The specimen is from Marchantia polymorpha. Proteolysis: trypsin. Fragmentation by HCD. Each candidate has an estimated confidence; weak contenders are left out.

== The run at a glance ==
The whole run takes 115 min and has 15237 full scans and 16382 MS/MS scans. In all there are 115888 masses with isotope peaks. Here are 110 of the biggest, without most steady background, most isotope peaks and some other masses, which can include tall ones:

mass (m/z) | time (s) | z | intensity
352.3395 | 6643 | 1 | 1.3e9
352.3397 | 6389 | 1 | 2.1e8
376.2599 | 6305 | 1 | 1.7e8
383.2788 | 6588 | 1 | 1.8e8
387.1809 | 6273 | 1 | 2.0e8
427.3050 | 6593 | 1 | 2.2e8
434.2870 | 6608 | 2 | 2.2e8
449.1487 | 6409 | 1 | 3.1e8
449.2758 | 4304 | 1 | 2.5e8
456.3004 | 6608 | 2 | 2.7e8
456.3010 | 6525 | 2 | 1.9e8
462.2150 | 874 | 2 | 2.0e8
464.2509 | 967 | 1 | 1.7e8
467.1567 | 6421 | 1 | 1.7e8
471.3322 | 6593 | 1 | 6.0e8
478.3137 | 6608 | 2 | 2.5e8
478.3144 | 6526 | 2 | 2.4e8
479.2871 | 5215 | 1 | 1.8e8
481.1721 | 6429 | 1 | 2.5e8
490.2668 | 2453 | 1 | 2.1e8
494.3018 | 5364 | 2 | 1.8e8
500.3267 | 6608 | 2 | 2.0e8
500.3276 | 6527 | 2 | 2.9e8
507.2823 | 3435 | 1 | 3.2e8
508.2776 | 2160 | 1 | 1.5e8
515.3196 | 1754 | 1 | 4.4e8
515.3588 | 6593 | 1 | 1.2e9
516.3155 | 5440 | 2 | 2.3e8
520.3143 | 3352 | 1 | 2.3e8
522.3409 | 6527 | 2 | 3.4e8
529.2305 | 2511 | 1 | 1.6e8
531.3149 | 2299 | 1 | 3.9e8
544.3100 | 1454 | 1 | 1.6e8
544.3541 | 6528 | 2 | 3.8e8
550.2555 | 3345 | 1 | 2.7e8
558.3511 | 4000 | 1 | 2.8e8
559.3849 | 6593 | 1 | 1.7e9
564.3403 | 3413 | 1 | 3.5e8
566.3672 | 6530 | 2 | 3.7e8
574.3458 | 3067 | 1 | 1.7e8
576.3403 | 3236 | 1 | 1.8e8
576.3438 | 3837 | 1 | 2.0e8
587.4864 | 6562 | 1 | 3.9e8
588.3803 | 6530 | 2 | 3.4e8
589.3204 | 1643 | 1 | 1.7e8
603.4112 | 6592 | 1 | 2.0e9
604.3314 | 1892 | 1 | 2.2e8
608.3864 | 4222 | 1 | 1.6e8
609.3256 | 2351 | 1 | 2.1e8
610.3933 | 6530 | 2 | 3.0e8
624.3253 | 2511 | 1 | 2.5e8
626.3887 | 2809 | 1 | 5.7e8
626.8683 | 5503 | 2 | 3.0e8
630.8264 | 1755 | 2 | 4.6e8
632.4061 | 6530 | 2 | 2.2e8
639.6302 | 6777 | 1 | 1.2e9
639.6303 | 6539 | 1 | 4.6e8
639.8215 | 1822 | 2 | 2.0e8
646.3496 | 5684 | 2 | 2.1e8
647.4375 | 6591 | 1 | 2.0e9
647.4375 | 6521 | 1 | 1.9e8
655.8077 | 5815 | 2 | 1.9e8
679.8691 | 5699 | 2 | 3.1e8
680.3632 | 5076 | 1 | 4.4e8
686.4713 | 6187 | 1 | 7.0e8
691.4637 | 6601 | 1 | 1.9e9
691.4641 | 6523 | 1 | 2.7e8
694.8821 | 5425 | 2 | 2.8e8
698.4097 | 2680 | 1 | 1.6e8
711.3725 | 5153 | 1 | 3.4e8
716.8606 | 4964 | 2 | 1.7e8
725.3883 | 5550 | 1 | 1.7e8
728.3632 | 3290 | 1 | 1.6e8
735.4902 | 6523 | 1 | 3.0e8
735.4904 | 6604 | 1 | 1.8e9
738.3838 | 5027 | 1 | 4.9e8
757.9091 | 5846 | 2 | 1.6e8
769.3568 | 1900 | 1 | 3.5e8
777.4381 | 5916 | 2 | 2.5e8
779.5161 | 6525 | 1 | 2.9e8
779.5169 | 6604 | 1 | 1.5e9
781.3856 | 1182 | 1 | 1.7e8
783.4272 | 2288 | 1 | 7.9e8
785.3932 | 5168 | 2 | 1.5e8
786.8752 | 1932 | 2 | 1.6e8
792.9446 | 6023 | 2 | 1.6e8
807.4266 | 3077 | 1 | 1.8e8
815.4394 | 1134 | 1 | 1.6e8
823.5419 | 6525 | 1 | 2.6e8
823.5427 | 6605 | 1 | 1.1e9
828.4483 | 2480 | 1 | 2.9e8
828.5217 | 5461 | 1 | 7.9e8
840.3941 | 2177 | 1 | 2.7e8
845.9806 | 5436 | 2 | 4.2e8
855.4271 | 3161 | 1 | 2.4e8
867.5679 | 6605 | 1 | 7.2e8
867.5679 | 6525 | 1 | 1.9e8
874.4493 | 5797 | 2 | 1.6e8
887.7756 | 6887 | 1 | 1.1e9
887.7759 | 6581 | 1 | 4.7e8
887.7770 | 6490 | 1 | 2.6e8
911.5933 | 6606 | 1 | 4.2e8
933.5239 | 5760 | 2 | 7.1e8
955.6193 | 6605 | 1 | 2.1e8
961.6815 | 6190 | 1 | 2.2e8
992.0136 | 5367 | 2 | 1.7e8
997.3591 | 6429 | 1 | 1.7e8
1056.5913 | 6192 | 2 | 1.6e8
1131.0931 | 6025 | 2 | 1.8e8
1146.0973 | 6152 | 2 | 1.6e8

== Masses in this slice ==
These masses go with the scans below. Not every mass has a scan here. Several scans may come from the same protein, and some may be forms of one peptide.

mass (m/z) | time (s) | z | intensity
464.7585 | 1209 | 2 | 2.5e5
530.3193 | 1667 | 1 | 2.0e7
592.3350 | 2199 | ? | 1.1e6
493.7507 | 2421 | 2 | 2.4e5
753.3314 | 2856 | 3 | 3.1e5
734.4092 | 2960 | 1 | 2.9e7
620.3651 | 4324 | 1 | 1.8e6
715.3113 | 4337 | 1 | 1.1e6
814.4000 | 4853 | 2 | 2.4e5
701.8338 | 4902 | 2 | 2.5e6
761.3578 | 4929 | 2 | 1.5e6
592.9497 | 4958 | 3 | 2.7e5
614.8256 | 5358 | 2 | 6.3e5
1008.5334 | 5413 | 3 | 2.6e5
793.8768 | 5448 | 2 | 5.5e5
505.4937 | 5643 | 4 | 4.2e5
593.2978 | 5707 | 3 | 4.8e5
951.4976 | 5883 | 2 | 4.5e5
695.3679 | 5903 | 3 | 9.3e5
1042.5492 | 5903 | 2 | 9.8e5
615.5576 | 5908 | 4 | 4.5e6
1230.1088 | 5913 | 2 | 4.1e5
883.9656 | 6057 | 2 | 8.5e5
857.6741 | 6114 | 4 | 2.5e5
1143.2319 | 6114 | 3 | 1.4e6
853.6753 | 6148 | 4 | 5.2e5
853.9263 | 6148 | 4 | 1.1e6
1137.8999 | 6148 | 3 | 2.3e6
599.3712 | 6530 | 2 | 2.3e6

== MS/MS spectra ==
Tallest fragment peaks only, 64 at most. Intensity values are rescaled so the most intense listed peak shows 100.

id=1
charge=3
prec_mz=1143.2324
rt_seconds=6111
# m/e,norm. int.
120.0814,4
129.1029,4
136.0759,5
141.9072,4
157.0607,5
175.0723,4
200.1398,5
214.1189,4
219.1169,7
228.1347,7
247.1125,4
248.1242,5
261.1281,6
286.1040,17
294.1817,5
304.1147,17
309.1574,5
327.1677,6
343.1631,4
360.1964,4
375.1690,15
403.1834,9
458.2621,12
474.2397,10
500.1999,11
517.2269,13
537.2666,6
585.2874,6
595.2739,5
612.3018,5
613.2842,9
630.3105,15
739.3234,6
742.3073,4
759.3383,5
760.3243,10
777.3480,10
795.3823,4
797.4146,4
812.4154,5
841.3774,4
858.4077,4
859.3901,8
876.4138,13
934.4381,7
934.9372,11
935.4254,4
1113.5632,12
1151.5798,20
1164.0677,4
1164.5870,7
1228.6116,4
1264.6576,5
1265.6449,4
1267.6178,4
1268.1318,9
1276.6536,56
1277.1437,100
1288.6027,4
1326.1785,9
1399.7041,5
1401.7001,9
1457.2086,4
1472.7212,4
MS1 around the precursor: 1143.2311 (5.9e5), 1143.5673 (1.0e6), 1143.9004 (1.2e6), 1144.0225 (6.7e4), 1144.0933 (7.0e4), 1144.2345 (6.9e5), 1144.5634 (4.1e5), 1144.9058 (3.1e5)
Best hit: SSEVNIM[Oxidation]VPGATPEADLVEHALPEQFLNEFK
How sure: very likely
Explained peaks: 294.1817 = y(2), 537.2666 = y(4), 797.4146 = y(6), 1151.5798 = y(9), 1264.6576 = y(10), 1113.5632 = y(19)(2+), 1164.0677 = y(20)(2+), 1276.6536 = y(23)(2+), 1326.1785 = y(24)(2+), 1399.7041 = y(25)(2+), 175.0723 = b(2), 304.1147 = b(3), 403.1834 = b(4), 517.2269 = b(5), 630.3105 = b(6), 777.3480 = b(7), 876.4138 = b(8), 129.1029 = y(1)-18, 1267.6178 = y(23)-18(2+), 1268.1318 = y(23)-17(2+), 157.0607 = b(2)-18, 286.1040 = b(3)-18, 500.1999 = b(5)-17, 612.3018 = b(6)-18, 613.2842 = b(6)-17, 759.3383 = b(7)-18, 760.3243 = b(7)-17, 812.4154 = b(8)-64, 858.4077 = b(8)-18, 859.3901 = b(8)-17, 200.1398 = internal NI-28, 214.1189 = internal VN, 219.1169 = internal M[Oxidation]V-28, 228.1347 = internal NI, 247.1125 = internal M[Oxidation]V, 261.1281 = internal IM[Oxidation], 327.1677 = internal PGAT, 343.1631 = internal EVN, 360.1964 = internal IM[Oxidation]V, 375.1690 = internal NIM[Oxidation], 474.2397 = internal VNIM[Oxidation], 120.0814 = Imm-F

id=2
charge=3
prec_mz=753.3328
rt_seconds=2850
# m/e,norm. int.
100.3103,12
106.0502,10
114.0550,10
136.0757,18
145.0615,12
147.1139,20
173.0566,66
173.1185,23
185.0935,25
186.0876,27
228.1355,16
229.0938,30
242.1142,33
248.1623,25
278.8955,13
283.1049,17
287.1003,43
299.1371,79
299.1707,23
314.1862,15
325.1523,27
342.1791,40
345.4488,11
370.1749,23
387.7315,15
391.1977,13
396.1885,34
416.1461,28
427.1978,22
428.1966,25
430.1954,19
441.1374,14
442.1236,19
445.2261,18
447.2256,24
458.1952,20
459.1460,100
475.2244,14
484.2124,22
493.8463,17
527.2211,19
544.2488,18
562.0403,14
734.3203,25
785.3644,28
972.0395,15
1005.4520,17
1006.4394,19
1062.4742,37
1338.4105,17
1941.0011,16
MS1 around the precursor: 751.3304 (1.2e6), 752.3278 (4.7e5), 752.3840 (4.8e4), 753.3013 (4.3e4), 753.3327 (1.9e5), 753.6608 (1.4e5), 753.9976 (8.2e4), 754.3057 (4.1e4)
Best hit: [Acetyl]-AAGGAGGGAGGGGGGGGQGGYGDTTYTK
How sure: very likely
Explained peaks: 147.1139 = y(1), 248.1623 = y(2), 785.3644 = y(7), 1005.4520 = y(9), 1062.4742 = y(10), 114.0550 = b(1), 185.0935 = b(2), 242.1142 = b(3), 299.1371 = b(4), 370.1749 = b(5), 427.1978 = b(6), 484.2124 = b(7), 342.1791 = a(5), 186.0876 = internal AGG, 229.0938 = internal GGGG, 136.0757 = Imm-Y

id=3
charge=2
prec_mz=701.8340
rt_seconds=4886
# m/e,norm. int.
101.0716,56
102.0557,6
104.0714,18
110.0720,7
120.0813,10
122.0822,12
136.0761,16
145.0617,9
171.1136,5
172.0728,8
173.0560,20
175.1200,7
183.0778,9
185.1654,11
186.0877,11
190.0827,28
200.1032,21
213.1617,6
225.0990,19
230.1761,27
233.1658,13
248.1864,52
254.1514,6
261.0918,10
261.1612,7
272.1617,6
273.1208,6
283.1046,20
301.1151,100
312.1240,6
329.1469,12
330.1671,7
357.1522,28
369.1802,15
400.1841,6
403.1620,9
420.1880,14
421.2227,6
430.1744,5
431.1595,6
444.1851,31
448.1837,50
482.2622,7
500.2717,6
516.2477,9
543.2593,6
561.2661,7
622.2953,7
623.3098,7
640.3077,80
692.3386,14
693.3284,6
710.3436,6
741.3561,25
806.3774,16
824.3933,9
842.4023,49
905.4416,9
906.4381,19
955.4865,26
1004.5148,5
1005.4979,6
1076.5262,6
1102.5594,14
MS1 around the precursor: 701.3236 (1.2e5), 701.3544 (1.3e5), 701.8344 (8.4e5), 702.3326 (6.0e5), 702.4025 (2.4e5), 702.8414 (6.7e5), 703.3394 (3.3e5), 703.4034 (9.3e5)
Best hit: DGQFITTPVSHSGG
How sure: near certain
Explained peaks: 357.1522 = y(4), 444.1851 = y(5), 543.2593 = y(6), 640.3077 = y(7), 741.3561 = y(8), 842.4023 = y(9), 955.4865 = y(10), 1102.5594 = y(11), 173.0560 = b(2), 301.1151 = b(3), 448.1837 = b(4), 561.2661 = b(5), 622.2953 = y(7)-18, 824.3933 = y(9)-18, 283.1046 = b(3)-18, 430.1744 = b(4)-18, 431.1595 = b(4)-17, 145.0617 = a(2), 273.1208 = a(3), 420.1880 = a(4), 693.3284 = precursor-17(2+), 186.0877 = internal GQ, 225.0990 = internal SH, 233.1658 = internal FI-28, 261.1612 = internal FI, 421.2227 = internal PVSH, 101.0716 = Imm-Q, 110.0720 = Imm-H, 120.0813 = Imm-F

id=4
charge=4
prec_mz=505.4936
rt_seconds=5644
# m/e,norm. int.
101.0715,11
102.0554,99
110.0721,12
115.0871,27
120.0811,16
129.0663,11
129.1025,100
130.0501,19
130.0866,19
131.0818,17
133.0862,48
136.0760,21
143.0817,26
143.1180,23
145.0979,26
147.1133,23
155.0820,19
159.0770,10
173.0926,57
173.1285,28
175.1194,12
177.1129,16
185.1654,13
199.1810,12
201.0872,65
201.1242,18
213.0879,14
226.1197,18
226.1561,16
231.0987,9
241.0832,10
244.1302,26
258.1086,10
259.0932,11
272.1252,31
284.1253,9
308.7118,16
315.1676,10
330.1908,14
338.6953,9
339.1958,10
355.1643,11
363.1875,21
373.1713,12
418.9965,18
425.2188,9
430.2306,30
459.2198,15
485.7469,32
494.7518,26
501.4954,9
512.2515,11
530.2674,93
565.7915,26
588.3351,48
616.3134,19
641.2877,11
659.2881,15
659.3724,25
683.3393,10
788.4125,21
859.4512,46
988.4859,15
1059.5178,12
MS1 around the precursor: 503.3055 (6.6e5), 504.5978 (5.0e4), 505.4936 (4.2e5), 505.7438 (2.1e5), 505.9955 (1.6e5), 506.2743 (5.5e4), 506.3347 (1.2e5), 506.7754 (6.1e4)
Best hit: DKSAGAEETAAEAEAPKSEK
How sure: near certain
Explained peaks: 147.1133 = y(1), 363.1875 = y(3), 588.3351 = y(5), 659.3724 = y(6), 330.1908 = y(6)(2+), 788.4125 = y(7), 859.4512 = y(8), 430.2306 = y(8)(2+), 988.4859 = y(9), 494.7518 = y(9)(2+), 1059.5178 = y(10), 565.7915 = y(11)(2+), 616.3134 = y(12)(2+), 244.1302 = b(2), 459.2198 = b(5), 659.2881 = b(7), 129.1025 = y(1)-18, 130.0866 = y(1)-17, 173.0926 = y(3)-18(2+), 485.7469 = y(9)-18(2+), 226.1197 = b(2)-18, 512.2515 = b(6)-18, 641.2877 = b(7)-18, 101.0715 = internal AG-28, 115.0871 = internal AA-28, 129.0663 = internal AG, 131.0818 = internal SA-28, 143.0817 = internal AA, 159.0770 = internal SA, 201.0872 = internal AE, 213.0879 = internal ET-18, 226.1561 = internal PK, 231.0987 = internal ET, 241.0832 = internal EE-18, 258.1086 = internal GAE, 259.0932 = internal EE, 272.1252 = internal AAE, 373.1713 = internal ETAA, 102.0554 = Imm-E

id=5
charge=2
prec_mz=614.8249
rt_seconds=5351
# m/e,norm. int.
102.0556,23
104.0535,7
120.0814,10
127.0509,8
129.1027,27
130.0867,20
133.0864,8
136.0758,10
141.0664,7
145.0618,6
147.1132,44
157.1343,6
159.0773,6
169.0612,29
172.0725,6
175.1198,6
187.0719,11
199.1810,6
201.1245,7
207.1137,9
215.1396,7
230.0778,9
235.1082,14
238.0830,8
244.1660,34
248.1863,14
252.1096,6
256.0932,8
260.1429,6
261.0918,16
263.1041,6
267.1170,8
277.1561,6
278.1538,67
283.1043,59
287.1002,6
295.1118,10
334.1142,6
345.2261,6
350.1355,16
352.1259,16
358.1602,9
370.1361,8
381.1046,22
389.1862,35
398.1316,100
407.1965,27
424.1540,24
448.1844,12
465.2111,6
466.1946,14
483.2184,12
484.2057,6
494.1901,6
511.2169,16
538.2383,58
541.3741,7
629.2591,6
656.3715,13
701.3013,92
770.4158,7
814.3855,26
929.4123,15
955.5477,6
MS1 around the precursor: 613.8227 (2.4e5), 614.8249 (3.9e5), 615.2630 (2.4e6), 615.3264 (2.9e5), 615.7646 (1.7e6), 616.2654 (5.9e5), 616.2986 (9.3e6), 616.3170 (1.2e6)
Best hit: GSEGEEVLAIPK
How sure: very likely
Explained peaks: 147.1132 = y(1), 244.1660 = y(2), 541.3741 = y(5), 955.5477 = y(9), 145.0618 = b(2), 129.1027 = y(1)-18, 130.0867 = y(1)-17, 127.0509 = b(2)-18, 256.0932 = b(3)-18, 102.0556 = Imm-E
Likely co-fragmented peptide: LEDVNPVDLGR, charge 2, m/z 613.82; its peaks: 175.1198 = y(1), 345.2261 = y(3), 358.1602 = b(3), 656.3715 = y(6), 770.4158 = y(7)

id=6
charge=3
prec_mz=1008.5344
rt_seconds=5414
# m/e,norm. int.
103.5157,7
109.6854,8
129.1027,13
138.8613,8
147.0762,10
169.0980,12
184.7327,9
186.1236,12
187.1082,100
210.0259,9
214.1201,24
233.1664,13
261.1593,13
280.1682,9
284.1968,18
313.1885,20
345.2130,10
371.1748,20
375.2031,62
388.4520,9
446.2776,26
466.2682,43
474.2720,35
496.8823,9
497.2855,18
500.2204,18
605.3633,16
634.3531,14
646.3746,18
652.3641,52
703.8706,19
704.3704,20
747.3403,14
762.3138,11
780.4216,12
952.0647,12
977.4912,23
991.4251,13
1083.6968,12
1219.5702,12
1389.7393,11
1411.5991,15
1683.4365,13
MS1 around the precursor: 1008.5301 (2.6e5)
Best hit: no confident match

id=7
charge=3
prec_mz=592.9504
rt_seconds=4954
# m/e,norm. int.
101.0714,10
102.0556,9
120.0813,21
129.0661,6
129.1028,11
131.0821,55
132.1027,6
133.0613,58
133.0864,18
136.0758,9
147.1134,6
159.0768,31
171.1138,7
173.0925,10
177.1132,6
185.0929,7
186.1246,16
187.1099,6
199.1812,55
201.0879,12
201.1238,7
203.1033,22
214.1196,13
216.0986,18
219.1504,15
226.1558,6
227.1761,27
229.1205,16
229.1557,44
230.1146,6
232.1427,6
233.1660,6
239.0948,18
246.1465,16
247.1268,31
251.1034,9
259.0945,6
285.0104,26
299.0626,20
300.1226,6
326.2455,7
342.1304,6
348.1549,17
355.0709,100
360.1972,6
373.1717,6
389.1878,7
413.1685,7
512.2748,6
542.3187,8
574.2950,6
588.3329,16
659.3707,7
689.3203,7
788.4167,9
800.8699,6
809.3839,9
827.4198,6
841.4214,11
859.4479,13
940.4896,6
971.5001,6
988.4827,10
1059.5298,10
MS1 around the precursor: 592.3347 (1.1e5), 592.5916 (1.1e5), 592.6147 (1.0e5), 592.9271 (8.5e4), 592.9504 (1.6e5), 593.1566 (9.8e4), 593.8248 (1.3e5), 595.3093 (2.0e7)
Best hit: SAGAEETAAEAEAPKSEK selected as M+1
How sure: near certain
Explained peaks: 147.1134 = y(1), 246.1465 = y(4)(2+), 588.3329 = y(5), 659.3707 = y(6), 788.4167 = y(7), 859.4479 = y(8), 988.4827 = y(9), 1059.5298 = y(10), 809.3839 = y(16)(2+), 159.0768 = b(2), 216.0986 = b(3), 129.1028 = y(1)-18, 173.0925 = y(3)-18(2+), 800.8699 = y(16)-17(2+), 131.0821 = a(2), 373.1717 = internal ETAA, 102.0556 = Imm-E

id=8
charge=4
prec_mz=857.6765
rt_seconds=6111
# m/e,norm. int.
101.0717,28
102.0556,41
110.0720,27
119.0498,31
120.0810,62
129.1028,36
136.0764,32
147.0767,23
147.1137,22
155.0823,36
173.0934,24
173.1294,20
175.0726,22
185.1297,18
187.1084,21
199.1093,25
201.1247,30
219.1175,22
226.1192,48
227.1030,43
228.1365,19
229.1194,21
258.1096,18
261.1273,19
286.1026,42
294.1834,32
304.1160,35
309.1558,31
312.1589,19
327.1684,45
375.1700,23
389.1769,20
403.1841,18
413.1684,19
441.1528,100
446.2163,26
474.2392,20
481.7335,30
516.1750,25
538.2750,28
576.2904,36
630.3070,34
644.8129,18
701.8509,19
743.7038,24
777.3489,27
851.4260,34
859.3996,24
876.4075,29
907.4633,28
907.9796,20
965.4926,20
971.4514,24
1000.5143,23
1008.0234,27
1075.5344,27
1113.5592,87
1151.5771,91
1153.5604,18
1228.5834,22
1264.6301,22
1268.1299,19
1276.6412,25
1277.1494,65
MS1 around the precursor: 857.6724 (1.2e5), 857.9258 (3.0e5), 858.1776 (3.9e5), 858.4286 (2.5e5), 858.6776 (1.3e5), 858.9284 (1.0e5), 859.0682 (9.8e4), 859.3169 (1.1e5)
Same neutral mass as scan 1, at another charge and at about the same time. Shared peaks include scan 1's b(4), b(6), b(7), b(8), y(2), y(9), y(19)(2+) and y(23)(2+).
Best hit: SSEVNIM[Oxidation]VPGATPEADLVEHALPEQFLNEFK
How sure: very likely
Explained peaks: 147.1137 = y(1), 294.1834 = y(2), 1151.5771 = y(9), 576.2904 = y(9)(2+), 907.4633 = y(15)(2+), 1000.5143 = y(17)(2+), 1113.5592 = y(19)(2+), 1276.6412 = y(23)(2+), 851.4260 = y(23)(3+), 175.0726 = b(2), 304.1160 = b(3), 403.1841 = b(4), 630.3070 = b(6), 777.3489 = b(7), 876.4075 = b(8), 129.1028 = y(1)-18, 1268.1299 = y(23)-17(2+), 286.1026 = b(3)-18, 859.3996 = b(8)-17, 147.0767 = a(2), 226.1192 = internal PGA, 327.1684 = internal PGAT, 375.1700 = internal NIM[Oxidation], 413.1684 = internal PEAD, 474.2392 = internal VNIM[Oxidation], 101.0717 = Imm-Q, 102.0556 = Imm-E, 110.0720 = Imm-H, 120.0810 = Imm-F, 1277.1494 = y(23)(2+) isotope

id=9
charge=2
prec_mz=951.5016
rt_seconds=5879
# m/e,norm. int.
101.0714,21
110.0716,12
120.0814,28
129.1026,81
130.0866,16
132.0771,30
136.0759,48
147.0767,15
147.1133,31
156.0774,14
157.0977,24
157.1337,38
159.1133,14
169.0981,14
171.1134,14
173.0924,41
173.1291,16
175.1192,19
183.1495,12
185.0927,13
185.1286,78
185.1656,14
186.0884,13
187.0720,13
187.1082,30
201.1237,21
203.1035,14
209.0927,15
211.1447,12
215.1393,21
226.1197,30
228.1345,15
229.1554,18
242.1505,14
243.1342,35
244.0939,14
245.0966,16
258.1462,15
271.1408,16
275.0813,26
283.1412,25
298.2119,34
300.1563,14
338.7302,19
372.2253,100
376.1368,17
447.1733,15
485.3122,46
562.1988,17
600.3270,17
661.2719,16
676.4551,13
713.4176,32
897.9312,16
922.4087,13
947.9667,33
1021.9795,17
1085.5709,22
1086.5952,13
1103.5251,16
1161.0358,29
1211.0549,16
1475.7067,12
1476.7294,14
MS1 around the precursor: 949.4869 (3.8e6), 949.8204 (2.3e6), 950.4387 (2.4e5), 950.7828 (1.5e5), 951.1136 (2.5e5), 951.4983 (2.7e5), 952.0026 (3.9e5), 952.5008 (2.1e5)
Best hit: AIIEGADFSDAVLDLPQK
How sure: very likely
Explained peaks: 147.1133 = y(1), 372.2253 = y(3), 485.3122 = y(4), 600.3270 = y(5), 713.4176 = y(6), 1085.5709 = y(10), 185.1286 = b(2), 298.2119 = b(3), 129.1026 = y(1)-18, 130.0866 = y(1)-17, 258.1462 = y(2)-17, 157.1337 = a(2), 244.0939 = internal GAD, 300.1563 = internal IEG, 101.0714 = Imm-Q, 120.0814 = Imm-F

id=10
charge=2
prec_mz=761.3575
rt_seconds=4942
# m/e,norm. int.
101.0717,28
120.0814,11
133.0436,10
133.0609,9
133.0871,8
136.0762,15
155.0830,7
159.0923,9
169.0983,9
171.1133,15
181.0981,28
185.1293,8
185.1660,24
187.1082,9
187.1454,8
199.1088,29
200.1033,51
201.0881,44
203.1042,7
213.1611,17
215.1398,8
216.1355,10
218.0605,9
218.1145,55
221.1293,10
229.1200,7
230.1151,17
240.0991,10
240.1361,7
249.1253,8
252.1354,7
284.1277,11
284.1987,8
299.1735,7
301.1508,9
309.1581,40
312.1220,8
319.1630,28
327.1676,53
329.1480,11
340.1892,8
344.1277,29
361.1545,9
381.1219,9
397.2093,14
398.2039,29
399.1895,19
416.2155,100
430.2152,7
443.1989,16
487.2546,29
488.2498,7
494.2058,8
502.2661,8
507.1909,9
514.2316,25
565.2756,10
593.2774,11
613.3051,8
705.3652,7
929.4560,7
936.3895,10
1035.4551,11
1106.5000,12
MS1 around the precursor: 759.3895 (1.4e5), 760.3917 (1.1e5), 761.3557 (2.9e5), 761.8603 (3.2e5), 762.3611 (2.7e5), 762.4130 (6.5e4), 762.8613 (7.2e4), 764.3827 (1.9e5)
Best hit: VLGC[Carbamidomethyl]YPMDVAPTQA
How sure: near certain
Explained peaks: 218.1145 = y(2), 319.1630 = y(3), 416.2155 = y(4), 487.2546 = y(5), 929.4560 = y(9), 213.1611 = b(2), 430.2152 = b(4), 593.2774 = b(5), 936.3895 = b(8), 1035.4551 = b(9), 1106.5000 = b(10), 200.1033 = y(2)-18, 201.0881 = y(2)-17, 301.1508 = y(3)-18, 398.2039 = y(4)-18, 399.1895 = y(4)-17, 185.1660 = a(2), 309.1581 = internal PTQ-18, 327.1676 = internal PTQ, 344.1277 = internal PMD, 381.1219 = internal GC[Carbamidomethyl]Y, 443.1989 = internal PMDV, 494.2058 = internal LGC[Carbamidomethyl]Y, 507.1909 = internal YPMD, 514.2316 = internal PMDVA, 101.0717 = Imm-Q, 133.0436 = Imm-C(cam), 136.0762 = Imm-Y

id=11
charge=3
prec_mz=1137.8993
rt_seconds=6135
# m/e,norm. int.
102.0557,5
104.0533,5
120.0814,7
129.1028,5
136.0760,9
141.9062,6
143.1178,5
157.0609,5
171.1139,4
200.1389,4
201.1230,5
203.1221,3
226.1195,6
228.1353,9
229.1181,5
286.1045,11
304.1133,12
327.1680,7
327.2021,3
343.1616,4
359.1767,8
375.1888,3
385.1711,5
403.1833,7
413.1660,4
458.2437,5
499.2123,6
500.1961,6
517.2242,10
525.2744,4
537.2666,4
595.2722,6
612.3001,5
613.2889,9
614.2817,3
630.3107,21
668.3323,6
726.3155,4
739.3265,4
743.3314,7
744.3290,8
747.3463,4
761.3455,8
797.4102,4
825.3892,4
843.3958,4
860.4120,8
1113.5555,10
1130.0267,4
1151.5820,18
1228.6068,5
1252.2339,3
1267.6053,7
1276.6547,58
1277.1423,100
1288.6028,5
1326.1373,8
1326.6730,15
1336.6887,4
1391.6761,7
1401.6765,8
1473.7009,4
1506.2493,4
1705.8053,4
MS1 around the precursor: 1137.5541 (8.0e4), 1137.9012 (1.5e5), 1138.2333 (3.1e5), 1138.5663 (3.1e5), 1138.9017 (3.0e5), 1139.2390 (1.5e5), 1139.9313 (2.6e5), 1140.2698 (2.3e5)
Relative to scan 1, this peptide measures about 16.00 Da lighter. Shared peaks include scan 1's b(4), b(5), b(6), y(4), y(6), y(9), y(19)(2+) and y(23)(2+). Moved by the same mass, divided by the ion's charge: scan 1's b(7) to 761.3455, b(8) to 860.4120, y(25)(2+) to 1391.6761.
Best hit: SSEVNIMVPGATPEADLVEHALPEQFLNEFK
How sure: very likely
Explained peaks: 537.2666 = y(4), 797.4102 = y(6), 1151.5820 = y(9), 1113.5555 = y(19)(2+), 1276.6547 = y(23)(2+), 1391.6761 = y(25)(2+), 304.1133 = b(3), 403.1833 = b(4), 517.2242 = b(5), 630.3107 = b(6), 761.3455 = b(7), 860.4120 = b(8), 129.1028 = y(1)-18, 157.0609 = b(2)-18, 286.1045 = b(3)-18, 385.1711 = b(4)-18, 499.2123 = b(5)-18, 500.1961 = b(5)-17, 612.3001 = b(6)-18, 613.2889 = b(6)-17, 743.3314 = b(7)-18, 744.3290 = b(7)-17, 843.3958 = b(8)-17, 375.1888 = a(4), 200.1389 = internal NI-28, 201.1230 = internal EV-28, 226.1195 = internal PGA, 228.1353 = internal NI, 229.1181 = internal EV, 327.1680 = internal PGAT, 327.2021 = internal VNI, 343.1616 = internal EVN, 359.1767 = internal NIM, 413.1660 = internal PEAD, 458.2437 = internal VNIM, 102.0557 = Imm-E, 104.0533 = Imm-M, 120.0814 = Imm-F

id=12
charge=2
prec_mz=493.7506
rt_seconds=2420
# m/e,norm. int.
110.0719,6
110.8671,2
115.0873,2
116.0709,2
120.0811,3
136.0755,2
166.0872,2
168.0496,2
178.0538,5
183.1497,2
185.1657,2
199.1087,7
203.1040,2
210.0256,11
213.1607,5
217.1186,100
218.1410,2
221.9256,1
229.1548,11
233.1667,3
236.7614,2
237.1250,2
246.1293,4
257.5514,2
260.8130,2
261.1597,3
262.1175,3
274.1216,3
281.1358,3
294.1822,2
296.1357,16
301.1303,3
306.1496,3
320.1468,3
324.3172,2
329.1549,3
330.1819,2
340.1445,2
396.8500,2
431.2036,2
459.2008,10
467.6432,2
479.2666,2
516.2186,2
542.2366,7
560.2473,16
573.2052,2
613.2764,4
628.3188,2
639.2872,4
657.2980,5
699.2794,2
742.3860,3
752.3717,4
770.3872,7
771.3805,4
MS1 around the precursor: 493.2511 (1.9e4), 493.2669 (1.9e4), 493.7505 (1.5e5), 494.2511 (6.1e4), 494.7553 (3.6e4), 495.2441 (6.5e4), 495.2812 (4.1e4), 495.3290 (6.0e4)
Best hit: TGHYTPIPT
How sure: near certain
Explained peaks: 217.1186 = y(2), 296.1357 = b(3), 459.2008 = b(4), 560.2473 = b(5), 657.2980 = b(6), 329.1549 = b(6)(2+), 770.3872 = b(7), 199.1087 = y(2)-18, 542.2366 = b(5)-18, 639.2872 = b(6)-18, 320.1468 = b(6)-18(2+), 752.3717 = b(7)-18, 431.2036 = a(4), 742.3860 = a(7), 301.1303 = internal HY, 110.0719 = Imm-H, 136.0755 = Imm-Y

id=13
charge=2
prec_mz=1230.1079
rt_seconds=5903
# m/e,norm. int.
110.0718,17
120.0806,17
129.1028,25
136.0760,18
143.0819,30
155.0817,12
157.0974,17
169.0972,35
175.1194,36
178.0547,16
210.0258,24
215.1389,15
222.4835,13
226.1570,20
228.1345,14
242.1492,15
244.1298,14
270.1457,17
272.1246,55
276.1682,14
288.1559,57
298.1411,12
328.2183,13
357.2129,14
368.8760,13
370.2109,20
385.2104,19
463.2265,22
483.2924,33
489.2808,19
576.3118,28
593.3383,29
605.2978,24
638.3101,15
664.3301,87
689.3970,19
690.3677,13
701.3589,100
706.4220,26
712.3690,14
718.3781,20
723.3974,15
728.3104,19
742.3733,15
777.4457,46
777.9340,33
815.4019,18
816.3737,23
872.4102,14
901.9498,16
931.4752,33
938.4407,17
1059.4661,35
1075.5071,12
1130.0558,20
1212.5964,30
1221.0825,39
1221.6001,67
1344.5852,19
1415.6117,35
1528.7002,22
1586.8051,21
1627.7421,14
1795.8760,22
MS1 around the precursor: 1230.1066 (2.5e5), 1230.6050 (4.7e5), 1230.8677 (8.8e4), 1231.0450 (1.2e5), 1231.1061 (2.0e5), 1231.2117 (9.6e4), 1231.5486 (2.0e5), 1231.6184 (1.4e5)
Best hit: AAEIYGLNVLADGIQDDPDNVTR
How sure: near certain
Explained peaks: 175.1194 = y(1), 276.1682 = y(2), 489.2808 = y(4), 701.3589 = y(6), 816.3737 = y(7), 1059.4661 = y(9), 1344.5852 = y(12), 1415.6117 = y(13), 1528.7002 = y(14), 143.0819 = b(2), 272.1246 = b(3), 385.2104 = b(4), 605.2978 = b(6), 718.3781 = b(7), 931.4752 = b(9), 815.4019 = b(8)-17, 244.1298 = a(3), 357.2129 = a(4), 1221.0825 = precursor-18(2+), 1221.6001 = precursor-17(2+), 136.0760 = Imm-Y

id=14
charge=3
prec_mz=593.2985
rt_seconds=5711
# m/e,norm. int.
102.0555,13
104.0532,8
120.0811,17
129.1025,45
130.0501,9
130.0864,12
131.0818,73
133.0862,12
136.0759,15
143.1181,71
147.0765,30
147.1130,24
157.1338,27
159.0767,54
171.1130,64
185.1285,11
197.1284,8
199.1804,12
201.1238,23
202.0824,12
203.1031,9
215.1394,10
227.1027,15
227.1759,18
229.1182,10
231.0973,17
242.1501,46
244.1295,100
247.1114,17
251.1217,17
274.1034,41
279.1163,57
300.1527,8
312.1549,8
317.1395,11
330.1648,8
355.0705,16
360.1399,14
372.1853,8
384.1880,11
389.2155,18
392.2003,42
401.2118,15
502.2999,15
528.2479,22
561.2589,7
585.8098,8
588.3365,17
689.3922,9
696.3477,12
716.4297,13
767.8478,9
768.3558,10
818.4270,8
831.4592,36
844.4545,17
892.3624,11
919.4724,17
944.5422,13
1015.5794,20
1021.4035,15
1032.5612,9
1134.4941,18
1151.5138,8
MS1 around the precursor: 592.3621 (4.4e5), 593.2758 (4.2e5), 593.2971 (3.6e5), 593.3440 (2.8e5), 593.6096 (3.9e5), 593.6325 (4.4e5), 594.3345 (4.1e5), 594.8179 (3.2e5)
Best hit: SADLTEELTETPKSEK
How sure: very likely
Explained peaks: 147.1130 = y(1), 588.3365 = y(5), 818.4270 = y(7), 919.4724 = y(8), 1032.5612 = y(9), 696.3477 = y(12)(2+), 159.0767 = b(2), 274.1034 = b(3), 129.1025 = y(1)-18, 130.0864 = y(1)-17, 131.0818 = a(2), 312.1549 = internal DLT-18, 330.1648 = internal DLT, 360.1399 = internal TEE, 102.0555 = Imm-E

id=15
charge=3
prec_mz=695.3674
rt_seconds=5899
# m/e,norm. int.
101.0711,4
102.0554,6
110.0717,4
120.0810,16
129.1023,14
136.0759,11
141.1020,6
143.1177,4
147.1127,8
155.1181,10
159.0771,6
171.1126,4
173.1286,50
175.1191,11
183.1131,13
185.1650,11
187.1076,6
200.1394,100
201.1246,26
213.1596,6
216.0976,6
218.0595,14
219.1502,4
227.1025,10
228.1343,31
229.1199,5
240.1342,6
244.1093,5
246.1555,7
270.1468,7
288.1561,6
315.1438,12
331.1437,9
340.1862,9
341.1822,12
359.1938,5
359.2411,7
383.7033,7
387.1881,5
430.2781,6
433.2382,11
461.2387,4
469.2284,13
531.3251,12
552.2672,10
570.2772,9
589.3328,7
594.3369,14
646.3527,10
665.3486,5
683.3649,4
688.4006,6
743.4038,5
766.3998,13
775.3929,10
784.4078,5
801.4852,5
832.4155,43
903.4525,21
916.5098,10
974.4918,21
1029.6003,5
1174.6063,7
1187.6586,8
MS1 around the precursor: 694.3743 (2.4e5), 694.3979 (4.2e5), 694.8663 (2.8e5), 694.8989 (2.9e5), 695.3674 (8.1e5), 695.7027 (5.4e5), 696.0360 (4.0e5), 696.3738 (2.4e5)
Best hit: NIPELETITVAAGEDTAIAR
How sure: near certain
Explained peaks: 175.1191 = y(1), 246.1555 = y(2), 359.2411 = y(3), 430.2781 = y(4), 531.3251 = y(5), 646.3527 = y(6), 775.3929 = y(7), 832.4155 = y(8), 903.4525 = y(9), 974.4918 = y(10), 1174.6063 = y(12), 228.1343 = b(2), 200.1394 = a(2), 340.1862 = internal IPE, 469.2284 = internal PELE, 570.2772 = internal PELET, 683.3649 = internal PELETI, 102.0554 = Imm-E

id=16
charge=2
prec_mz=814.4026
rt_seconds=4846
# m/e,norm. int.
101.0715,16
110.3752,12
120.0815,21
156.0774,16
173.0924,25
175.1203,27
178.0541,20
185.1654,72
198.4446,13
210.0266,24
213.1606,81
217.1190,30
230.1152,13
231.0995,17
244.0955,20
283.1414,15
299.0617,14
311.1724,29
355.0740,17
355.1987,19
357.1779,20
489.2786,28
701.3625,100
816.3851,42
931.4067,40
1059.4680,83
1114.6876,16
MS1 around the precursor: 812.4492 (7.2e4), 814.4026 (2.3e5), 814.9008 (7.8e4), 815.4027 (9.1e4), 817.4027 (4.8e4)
Against scan 13, the neutral mass is about 831.41 Da lighter. The peaks in common include that scan's y(1), y(4), y(6), y(7) and y(9).
Best hit: VLADGIQDDPDNVTR
How sure: near certain
Explained peaks: 175.1203 = y(1), 489.2786 = y(4), 701.3625 = y(6), 816.3851 = y(7), 931.4067 = y(8), 1059.4680 = y(9), 213.1606 = b(2), 185.1654 = a(2), 244.0955 = internal QD, 357.1779 = internal IQD, 101.0715 = Imm-Q

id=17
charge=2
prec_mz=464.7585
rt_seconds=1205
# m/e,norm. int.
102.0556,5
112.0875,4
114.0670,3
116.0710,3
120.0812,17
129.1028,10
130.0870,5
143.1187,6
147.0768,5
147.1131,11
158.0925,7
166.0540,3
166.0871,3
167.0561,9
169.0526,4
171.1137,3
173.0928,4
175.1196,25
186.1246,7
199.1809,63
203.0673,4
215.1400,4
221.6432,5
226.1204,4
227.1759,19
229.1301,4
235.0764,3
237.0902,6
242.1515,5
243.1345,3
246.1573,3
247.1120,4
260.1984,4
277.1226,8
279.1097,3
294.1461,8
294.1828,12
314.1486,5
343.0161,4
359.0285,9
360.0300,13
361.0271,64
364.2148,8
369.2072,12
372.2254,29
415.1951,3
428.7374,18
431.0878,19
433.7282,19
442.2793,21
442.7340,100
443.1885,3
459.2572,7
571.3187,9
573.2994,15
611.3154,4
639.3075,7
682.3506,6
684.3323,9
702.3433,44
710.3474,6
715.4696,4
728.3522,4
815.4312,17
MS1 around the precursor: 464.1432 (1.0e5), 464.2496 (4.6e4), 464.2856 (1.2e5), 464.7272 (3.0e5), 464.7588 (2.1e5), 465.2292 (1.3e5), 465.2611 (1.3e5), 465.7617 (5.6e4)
Best hit: LLENSPGAK
How sure: near certain
Explained peaks: 147.1131 = y(1), 372.2254 = y(4), 459.2572 = y(5), 573.2994 = y(6), 702.3433 = y(7), 815.4312 = y(8), 227.1759 = b(2), 129.1028 = y(1)-18, 130.0870 = y(1)-17, 684.3323 = y(7)-18, 199.1809 = a(2), 226.1204 = internal PGA, 102.0556 = Imm-E

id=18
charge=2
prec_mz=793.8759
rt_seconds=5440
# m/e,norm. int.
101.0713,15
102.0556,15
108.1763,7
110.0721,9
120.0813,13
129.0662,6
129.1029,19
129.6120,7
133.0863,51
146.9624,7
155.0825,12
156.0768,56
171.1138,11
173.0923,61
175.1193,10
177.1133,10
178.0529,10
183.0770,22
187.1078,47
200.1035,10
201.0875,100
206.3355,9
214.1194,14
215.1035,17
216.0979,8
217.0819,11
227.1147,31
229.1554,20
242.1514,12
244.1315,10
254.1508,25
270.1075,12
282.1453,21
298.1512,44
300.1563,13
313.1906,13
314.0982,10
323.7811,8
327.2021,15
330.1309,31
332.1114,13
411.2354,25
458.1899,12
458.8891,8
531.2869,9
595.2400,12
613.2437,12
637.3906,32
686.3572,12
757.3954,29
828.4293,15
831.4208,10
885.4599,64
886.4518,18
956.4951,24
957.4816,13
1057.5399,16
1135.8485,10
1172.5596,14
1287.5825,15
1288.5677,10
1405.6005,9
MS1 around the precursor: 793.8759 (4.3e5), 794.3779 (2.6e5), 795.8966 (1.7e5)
Best hit: EAVDDTAGAAQFIAAH
How sure: near certain
Explained peaks: 156.0768 = y(1), 227.1147 = y(2), 298.1512 = y(3), 411.2354 = y(4), 686.3572 = y(6), 757.3954 = y(7), 828.4293 = y(8), 885.4599 = y(9), 956.4951 = y(10), 1057.5399 = y(11), 1172.5596 = y(12), 1287.5825 = y(13), 201.0875 = b(2), 300.1563 = b(3), 183.0770 = b(2)-18, 282.1453 = b(3)-18, 613.2437 = b(6)-18, 102.0556 = a(1), 173.0923 = a(2), 129.0662 = internal AG, 171.1138 = internal AV, 187.1078 = internal VD-28, 200.1035 = internal AQ, 215.1035 = internal VD, 217.0819 = internal DT, 314.0982 = internal DDT-18, 330.1309 = internal VDD, 332.1114 = internal DDT, 101.0713 = Imm-Q, 110.0721 = Imm-H, 120.0813 = Imm-F

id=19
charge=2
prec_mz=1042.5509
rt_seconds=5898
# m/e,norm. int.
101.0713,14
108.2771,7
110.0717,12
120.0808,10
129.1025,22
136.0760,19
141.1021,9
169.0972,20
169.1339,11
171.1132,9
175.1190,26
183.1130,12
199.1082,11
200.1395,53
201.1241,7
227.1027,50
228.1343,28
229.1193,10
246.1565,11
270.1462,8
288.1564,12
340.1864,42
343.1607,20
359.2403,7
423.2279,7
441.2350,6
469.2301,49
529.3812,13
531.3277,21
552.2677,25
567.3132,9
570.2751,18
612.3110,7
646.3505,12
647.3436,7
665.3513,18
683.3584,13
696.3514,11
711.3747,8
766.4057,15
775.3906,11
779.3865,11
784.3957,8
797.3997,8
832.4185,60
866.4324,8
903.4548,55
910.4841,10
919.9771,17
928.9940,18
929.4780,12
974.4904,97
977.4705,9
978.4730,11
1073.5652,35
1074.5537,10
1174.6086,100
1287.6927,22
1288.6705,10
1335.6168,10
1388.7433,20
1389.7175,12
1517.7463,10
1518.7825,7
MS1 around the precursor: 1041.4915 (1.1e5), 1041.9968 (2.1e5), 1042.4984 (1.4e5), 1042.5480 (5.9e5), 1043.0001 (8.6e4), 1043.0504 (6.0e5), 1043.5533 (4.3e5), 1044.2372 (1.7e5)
Same neutral mass as scan 15, at another charge and at about the same time. The peaks in common include scan 15's y(3), y(5), y(6), y(7), y(8), y(9), y(10) and y(12).
Best hit: NIPELETITVAAGEDTAIAR
How sure: near certain
Explained peaks: 175.1190 = y(1), 246.1565 = y(2), 359.2403 = y(3), 531.3277 = y(5), 646.3505 = y(6), 775.3906 = y(7), 832.4185 = y(8), 903.4548 = y(9), 974.4904 = y(10), 1073.5652 = y(11), 1174.6086 = y(12), 1287.6927 = y(13), 1388.7433 = y(14), 928.9940 = y(18)(2+), 228.1343 = b(2), 567.3132 = b(5), 696.3514 = b(6), 797.3997 = b(7), 910.4841 = b(8), 919.9771 = y(18)-18(2+), 779.3865 = b(7)-18, 200.1395 = a(2), 171.1132 = internal VA, 183.1130 = internal TV-18, 199.1082 = internal PE-28, 201.1241 = internal TV, 227.1027 = internal PE, 340.1864 = internal IPE, 469.2301 = internal PELE, 570.2751 = internal PELET, 683.3584 = internal PELETI

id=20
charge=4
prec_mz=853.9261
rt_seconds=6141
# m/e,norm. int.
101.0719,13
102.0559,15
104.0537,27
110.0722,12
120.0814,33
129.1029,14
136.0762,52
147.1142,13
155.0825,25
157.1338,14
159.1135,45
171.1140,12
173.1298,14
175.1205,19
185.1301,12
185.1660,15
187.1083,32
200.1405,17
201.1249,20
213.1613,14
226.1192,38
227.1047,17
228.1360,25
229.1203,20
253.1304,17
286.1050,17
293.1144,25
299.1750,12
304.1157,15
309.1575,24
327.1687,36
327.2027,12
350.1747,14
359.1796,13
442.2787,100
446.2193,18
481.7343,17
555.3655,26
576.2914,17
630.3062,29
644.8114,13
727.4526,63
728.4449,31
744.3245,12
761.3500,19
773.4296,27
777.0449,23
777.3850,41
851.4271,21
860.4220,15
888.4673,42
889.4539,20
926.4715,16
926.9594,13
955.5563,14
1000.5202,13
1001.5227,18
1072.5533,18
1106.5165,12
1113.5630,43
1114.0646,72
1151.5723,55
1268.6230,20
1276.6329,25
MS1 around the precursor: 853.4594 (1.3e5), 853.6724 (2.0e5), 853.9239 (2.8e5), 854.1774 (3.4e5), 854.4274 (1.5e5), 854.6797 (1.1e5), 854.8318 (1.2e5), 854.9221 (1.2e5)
Best hit: SSEVNIMVPGATPEADLVEHALPEQFLNEFK selected as M+1
How sure: very likely
Explained peaks: 147.1142 = y(1), 1151.5723 = y(9), 576.2914 = y(9)(2+), 1000.5202 = y(17)(2+), 1113.5630 = y(19)(2+), 1276.6329 = y(23)(2+), 851.4271 = y(23)(3+), 304.1157 = b(3), 630.3062 = b(6), 761.3500 = b(7), 860.4220 = b(8), 129.1029 = y(1)-18, 286.1050 = b(3)-18, 744.3245 = b(7)-17, 226.1192 = internal PGA, 327.1687 = internal PGAT, 327.2027 = internal VNI, 101.0719 = Imm-Q, 102.0559 = Imm-E, 104.0537 = Imm-M, 110.0722 = Imm-H, 120.0814 = Imm-F, 1114.0646 = y(19)(2+) isotope

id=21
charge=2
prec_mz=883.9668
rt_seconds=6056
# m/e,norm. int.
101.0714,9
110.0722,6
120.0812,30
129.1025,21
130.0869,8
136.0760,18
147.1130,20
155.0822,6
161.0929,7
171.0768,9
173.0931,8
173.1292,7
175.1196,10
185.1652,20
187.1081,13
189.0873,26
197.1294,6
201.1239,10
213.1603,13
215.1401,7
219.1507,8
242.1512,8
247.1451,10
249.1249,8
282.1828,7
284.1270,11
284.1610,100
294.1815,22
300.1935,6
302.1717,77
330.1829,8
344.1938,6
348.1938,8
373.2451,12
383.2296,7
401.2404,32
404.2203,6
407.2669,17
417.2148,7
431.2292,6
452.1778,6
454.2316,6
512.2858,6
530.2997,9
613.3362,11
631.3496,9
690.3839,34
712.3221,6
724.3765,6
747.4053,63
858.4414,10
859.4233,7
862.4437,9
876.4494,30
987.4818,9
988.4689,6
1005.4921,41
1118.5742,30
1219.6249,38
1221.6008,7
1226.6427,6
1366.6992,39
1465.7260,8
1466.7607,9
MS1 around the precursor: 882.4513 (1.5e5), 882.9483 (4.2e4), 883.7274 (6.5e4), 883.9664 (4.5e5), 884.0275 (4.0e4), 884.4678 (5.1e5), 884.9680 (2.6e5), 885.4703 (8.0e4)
Best hit: TSIVFTLEEGPGELFK
How sure: near certain
Explained peaks: 147.1130 = y(1), 294.1815 = y(2), 407.2669 = y(3), 690.3839 = y(6), 747.4053 = y(7), 876.4494 = y(8), 1005.4921 = y(9), 1118.5742 = y(10), 1219.6249 = y(11), 1366.6992 = y(12), 189.0873 = b(2), 302.1717 = b(3), 401.2404 = b(4), 129.1025 = y(1)-18, 130.0869 = y(1)-17, 858.4414 = y(8)-18, 859.4233 = y(8)-17, 987.4818 = y(9)-18, 988.4689 = y(9)-17, 724.3765 = y(13)-18(2+), 171.0768 = b(2)-18, 284.1610 = b(3)-18, 383.2296 = b(4)-18, 530.2997 = b(5)-18, 631.3496 = b(6)-18, 161.0929 = a(2), 373.2451 = a(4), 155.0822 = internal GP, 173.1292 = internal SI-28, 185.1652 = internal IV-28, 197.1294 = internal TL-18, 201.1239 = internal SI, 213.1603 = internal IV, 215.1401 = internal TL, 219.1507 = internal VF-28, 247.1451 = internal VF, 249.1249 = internal FT, 282.1828 = internal SIV-18, 284.1270 = internal EGP, 300.1935 = internal SIV, 330.1829 = internal VFT-18, 348.1938 = internal VFT, 120.0812 = Imm-F

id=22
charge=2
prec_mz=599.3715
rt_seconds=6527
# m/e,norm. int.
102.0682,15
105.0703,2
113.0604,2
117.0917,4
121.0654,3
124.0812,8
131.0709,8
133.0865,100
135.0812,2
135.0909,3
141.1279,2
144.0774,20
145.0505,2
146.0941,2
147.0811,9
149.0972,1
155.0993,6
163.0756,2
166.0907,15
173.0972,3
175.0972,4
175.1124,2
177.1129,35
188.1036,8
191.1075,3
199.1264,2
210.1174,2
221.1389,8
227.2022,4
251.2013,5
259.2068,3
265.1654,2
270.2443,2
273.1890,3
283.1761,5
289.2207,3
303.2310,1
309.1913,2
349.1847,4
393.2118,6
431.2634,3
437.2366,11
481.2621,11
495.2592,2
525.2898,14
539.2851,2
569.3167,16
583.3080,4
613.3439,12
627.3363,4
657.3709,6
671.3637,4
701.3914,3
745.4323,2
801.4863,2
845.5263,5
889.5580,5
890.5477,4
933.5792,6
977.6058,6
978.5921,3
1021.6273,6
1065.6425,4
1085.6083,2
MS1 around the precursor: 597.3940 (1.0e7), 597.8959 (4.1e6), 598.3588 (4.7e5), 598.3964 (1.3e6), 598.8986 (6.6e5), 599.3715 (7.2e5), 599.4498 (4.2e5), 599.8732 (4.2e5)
Best hit: no reliable match

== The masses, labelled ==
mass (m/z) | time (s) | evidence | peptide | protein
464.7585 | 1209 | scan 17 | LLENSPGAK | Uncharacterized protein (A0A176W788)
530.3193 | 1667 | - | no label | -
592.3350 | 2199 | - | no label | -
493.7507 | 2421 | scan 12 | TGHYTPIPT | Uncharacterized protein (A0A176W938)
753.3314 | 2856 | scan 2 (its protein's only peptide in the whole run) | [Acetyl]-AAGGAGGGAGGGGGGGGQGGYGDTTYTK | RRM domain-containing protein (A0A176VM17) (rests on one peptide)
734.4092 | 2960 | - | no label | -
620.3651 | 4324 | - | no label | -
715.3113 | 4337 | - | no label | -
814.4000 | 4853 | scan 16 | VLADGIQDDPDNVTR | Arogenate dehydratase (A0AAF6B3U7)
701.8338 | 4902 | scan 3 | DGQFITTPVSHSGG | C-CAP/cofactor C-like domain-containing protein (A0A176VNS2)
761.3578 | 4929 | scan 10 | VLGC[Carbamidomethyl]YPMDVAPTQA | Arogenate dehydratase (A0AAF6B3U7)
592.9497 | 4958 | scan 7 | SAGAEETAAEAEAPKSEK selected as M+1 | Uncharacterized protein (A0A176W938)
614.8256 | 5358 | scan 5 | GSEGEEVLAIPK | Uncharacterized protein (A0A176W788)
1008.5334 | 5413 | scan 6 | no label | -
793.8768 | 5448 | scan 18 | EAVDDTAGAAQFIAAH | Arogenate dehydratase (A0AAF6B3U7)
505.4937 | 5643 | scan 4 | DKSAGAEETAAEAEAPKSEK | Uncharacterized protein (A0A176W938)
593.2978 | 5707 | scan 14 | SADLTEELTETPKSEK | Uncharacterized protein (A0A176W938)
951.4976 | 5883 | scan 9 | AIIEGADFSDAVLDLPQK | Thylakoid lumenal protein TL20.3, chloroplastic (A0A2R6WJW6)
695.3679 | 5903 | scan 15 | NIPELETITVAAGEDTAIAR | Uncharacterized protein (A0A176W938)
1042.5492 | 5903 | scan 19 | NIPELETITVAAGEDTAIAR | Uncharacterized protein (A0A176W938)
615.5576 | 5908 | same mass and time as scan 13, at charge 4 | AAEIYGLNVLADGIQDDPDNVTR | Arogenate dehydratase (A0AAF6B3U7)
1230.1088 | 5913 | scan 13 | AAEIYGLNVLADGIQDDPDNVTR | Arogenate dehydratase (A0AAF6B3U7)
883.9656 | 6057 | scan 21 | TSIVFTLEEGPGELFK | Arogenate dehydratase (A0AAF6B3U7)
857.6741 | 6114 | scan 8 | SSEVNIM[Oxidation]VPGATPEADLVEHALPEQFLNEFK | C-CAP/cofactor C-like domain-containing protein (A0A176VNS2)
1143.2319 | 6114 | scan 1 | SSEVNIM[Oxidation]VPGATPEADLVEHALPEQFLNEFK | C-CAP/cofactor C-like domain-containing protein (A0A176VNS2)
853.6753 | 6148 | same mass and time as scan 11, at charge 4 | SSEVNIMVPGATPEADLVEHALPEQFLNEFK | C-CAP/cofactor C-like domain-containing protein (A0A176VNS2)
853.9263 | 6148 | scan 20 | SSEVNIMVPGATPEADLVEHALPEQFLNEFK selected as M+1 | C-CAP/cofactor C-like domain-containing protein (A0A176VNS2)
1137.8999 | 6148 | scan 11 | SSEVNIMVPGATPEADLVEHALPEQFLNEFK | C-CAP/cofactor C-like domain-containing protein (A0A176VNS2)
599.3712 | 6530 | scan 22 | no label | -

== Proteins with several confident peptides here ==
- Scans 1, 3, 8, 11 and 20: 2 peptides of C-CAP/cofactor C-like domain-containing protein (AXG93_613s1030, A0A176VNS2). These scans cover residues 476-520 of its 520 residues.
- Scans 4, 7, 12, 14, 15 and 19: 5 peptides of Uncharacterized protein (AXG93_4486s1110, A0A176W938). These scans cover residues 70-78, 383-402, 508-523 and 528-547 of its 557 residues.
- Scans 5 and 17: 2 peptides of Uncharacterized protein (AXG93_2490s1220, A0A176W788). These scans cover residues 248-259 and 309-317 of its 652 residues.
- Scans 10, 13, 16, 18 and 21: 5 peptides of Arogenate dehydratase (Mp_3g23090, A0AAF6B3U7). These scans cover residues 217-232, 245-267, 286-301 and 373-386 of its 386 residues.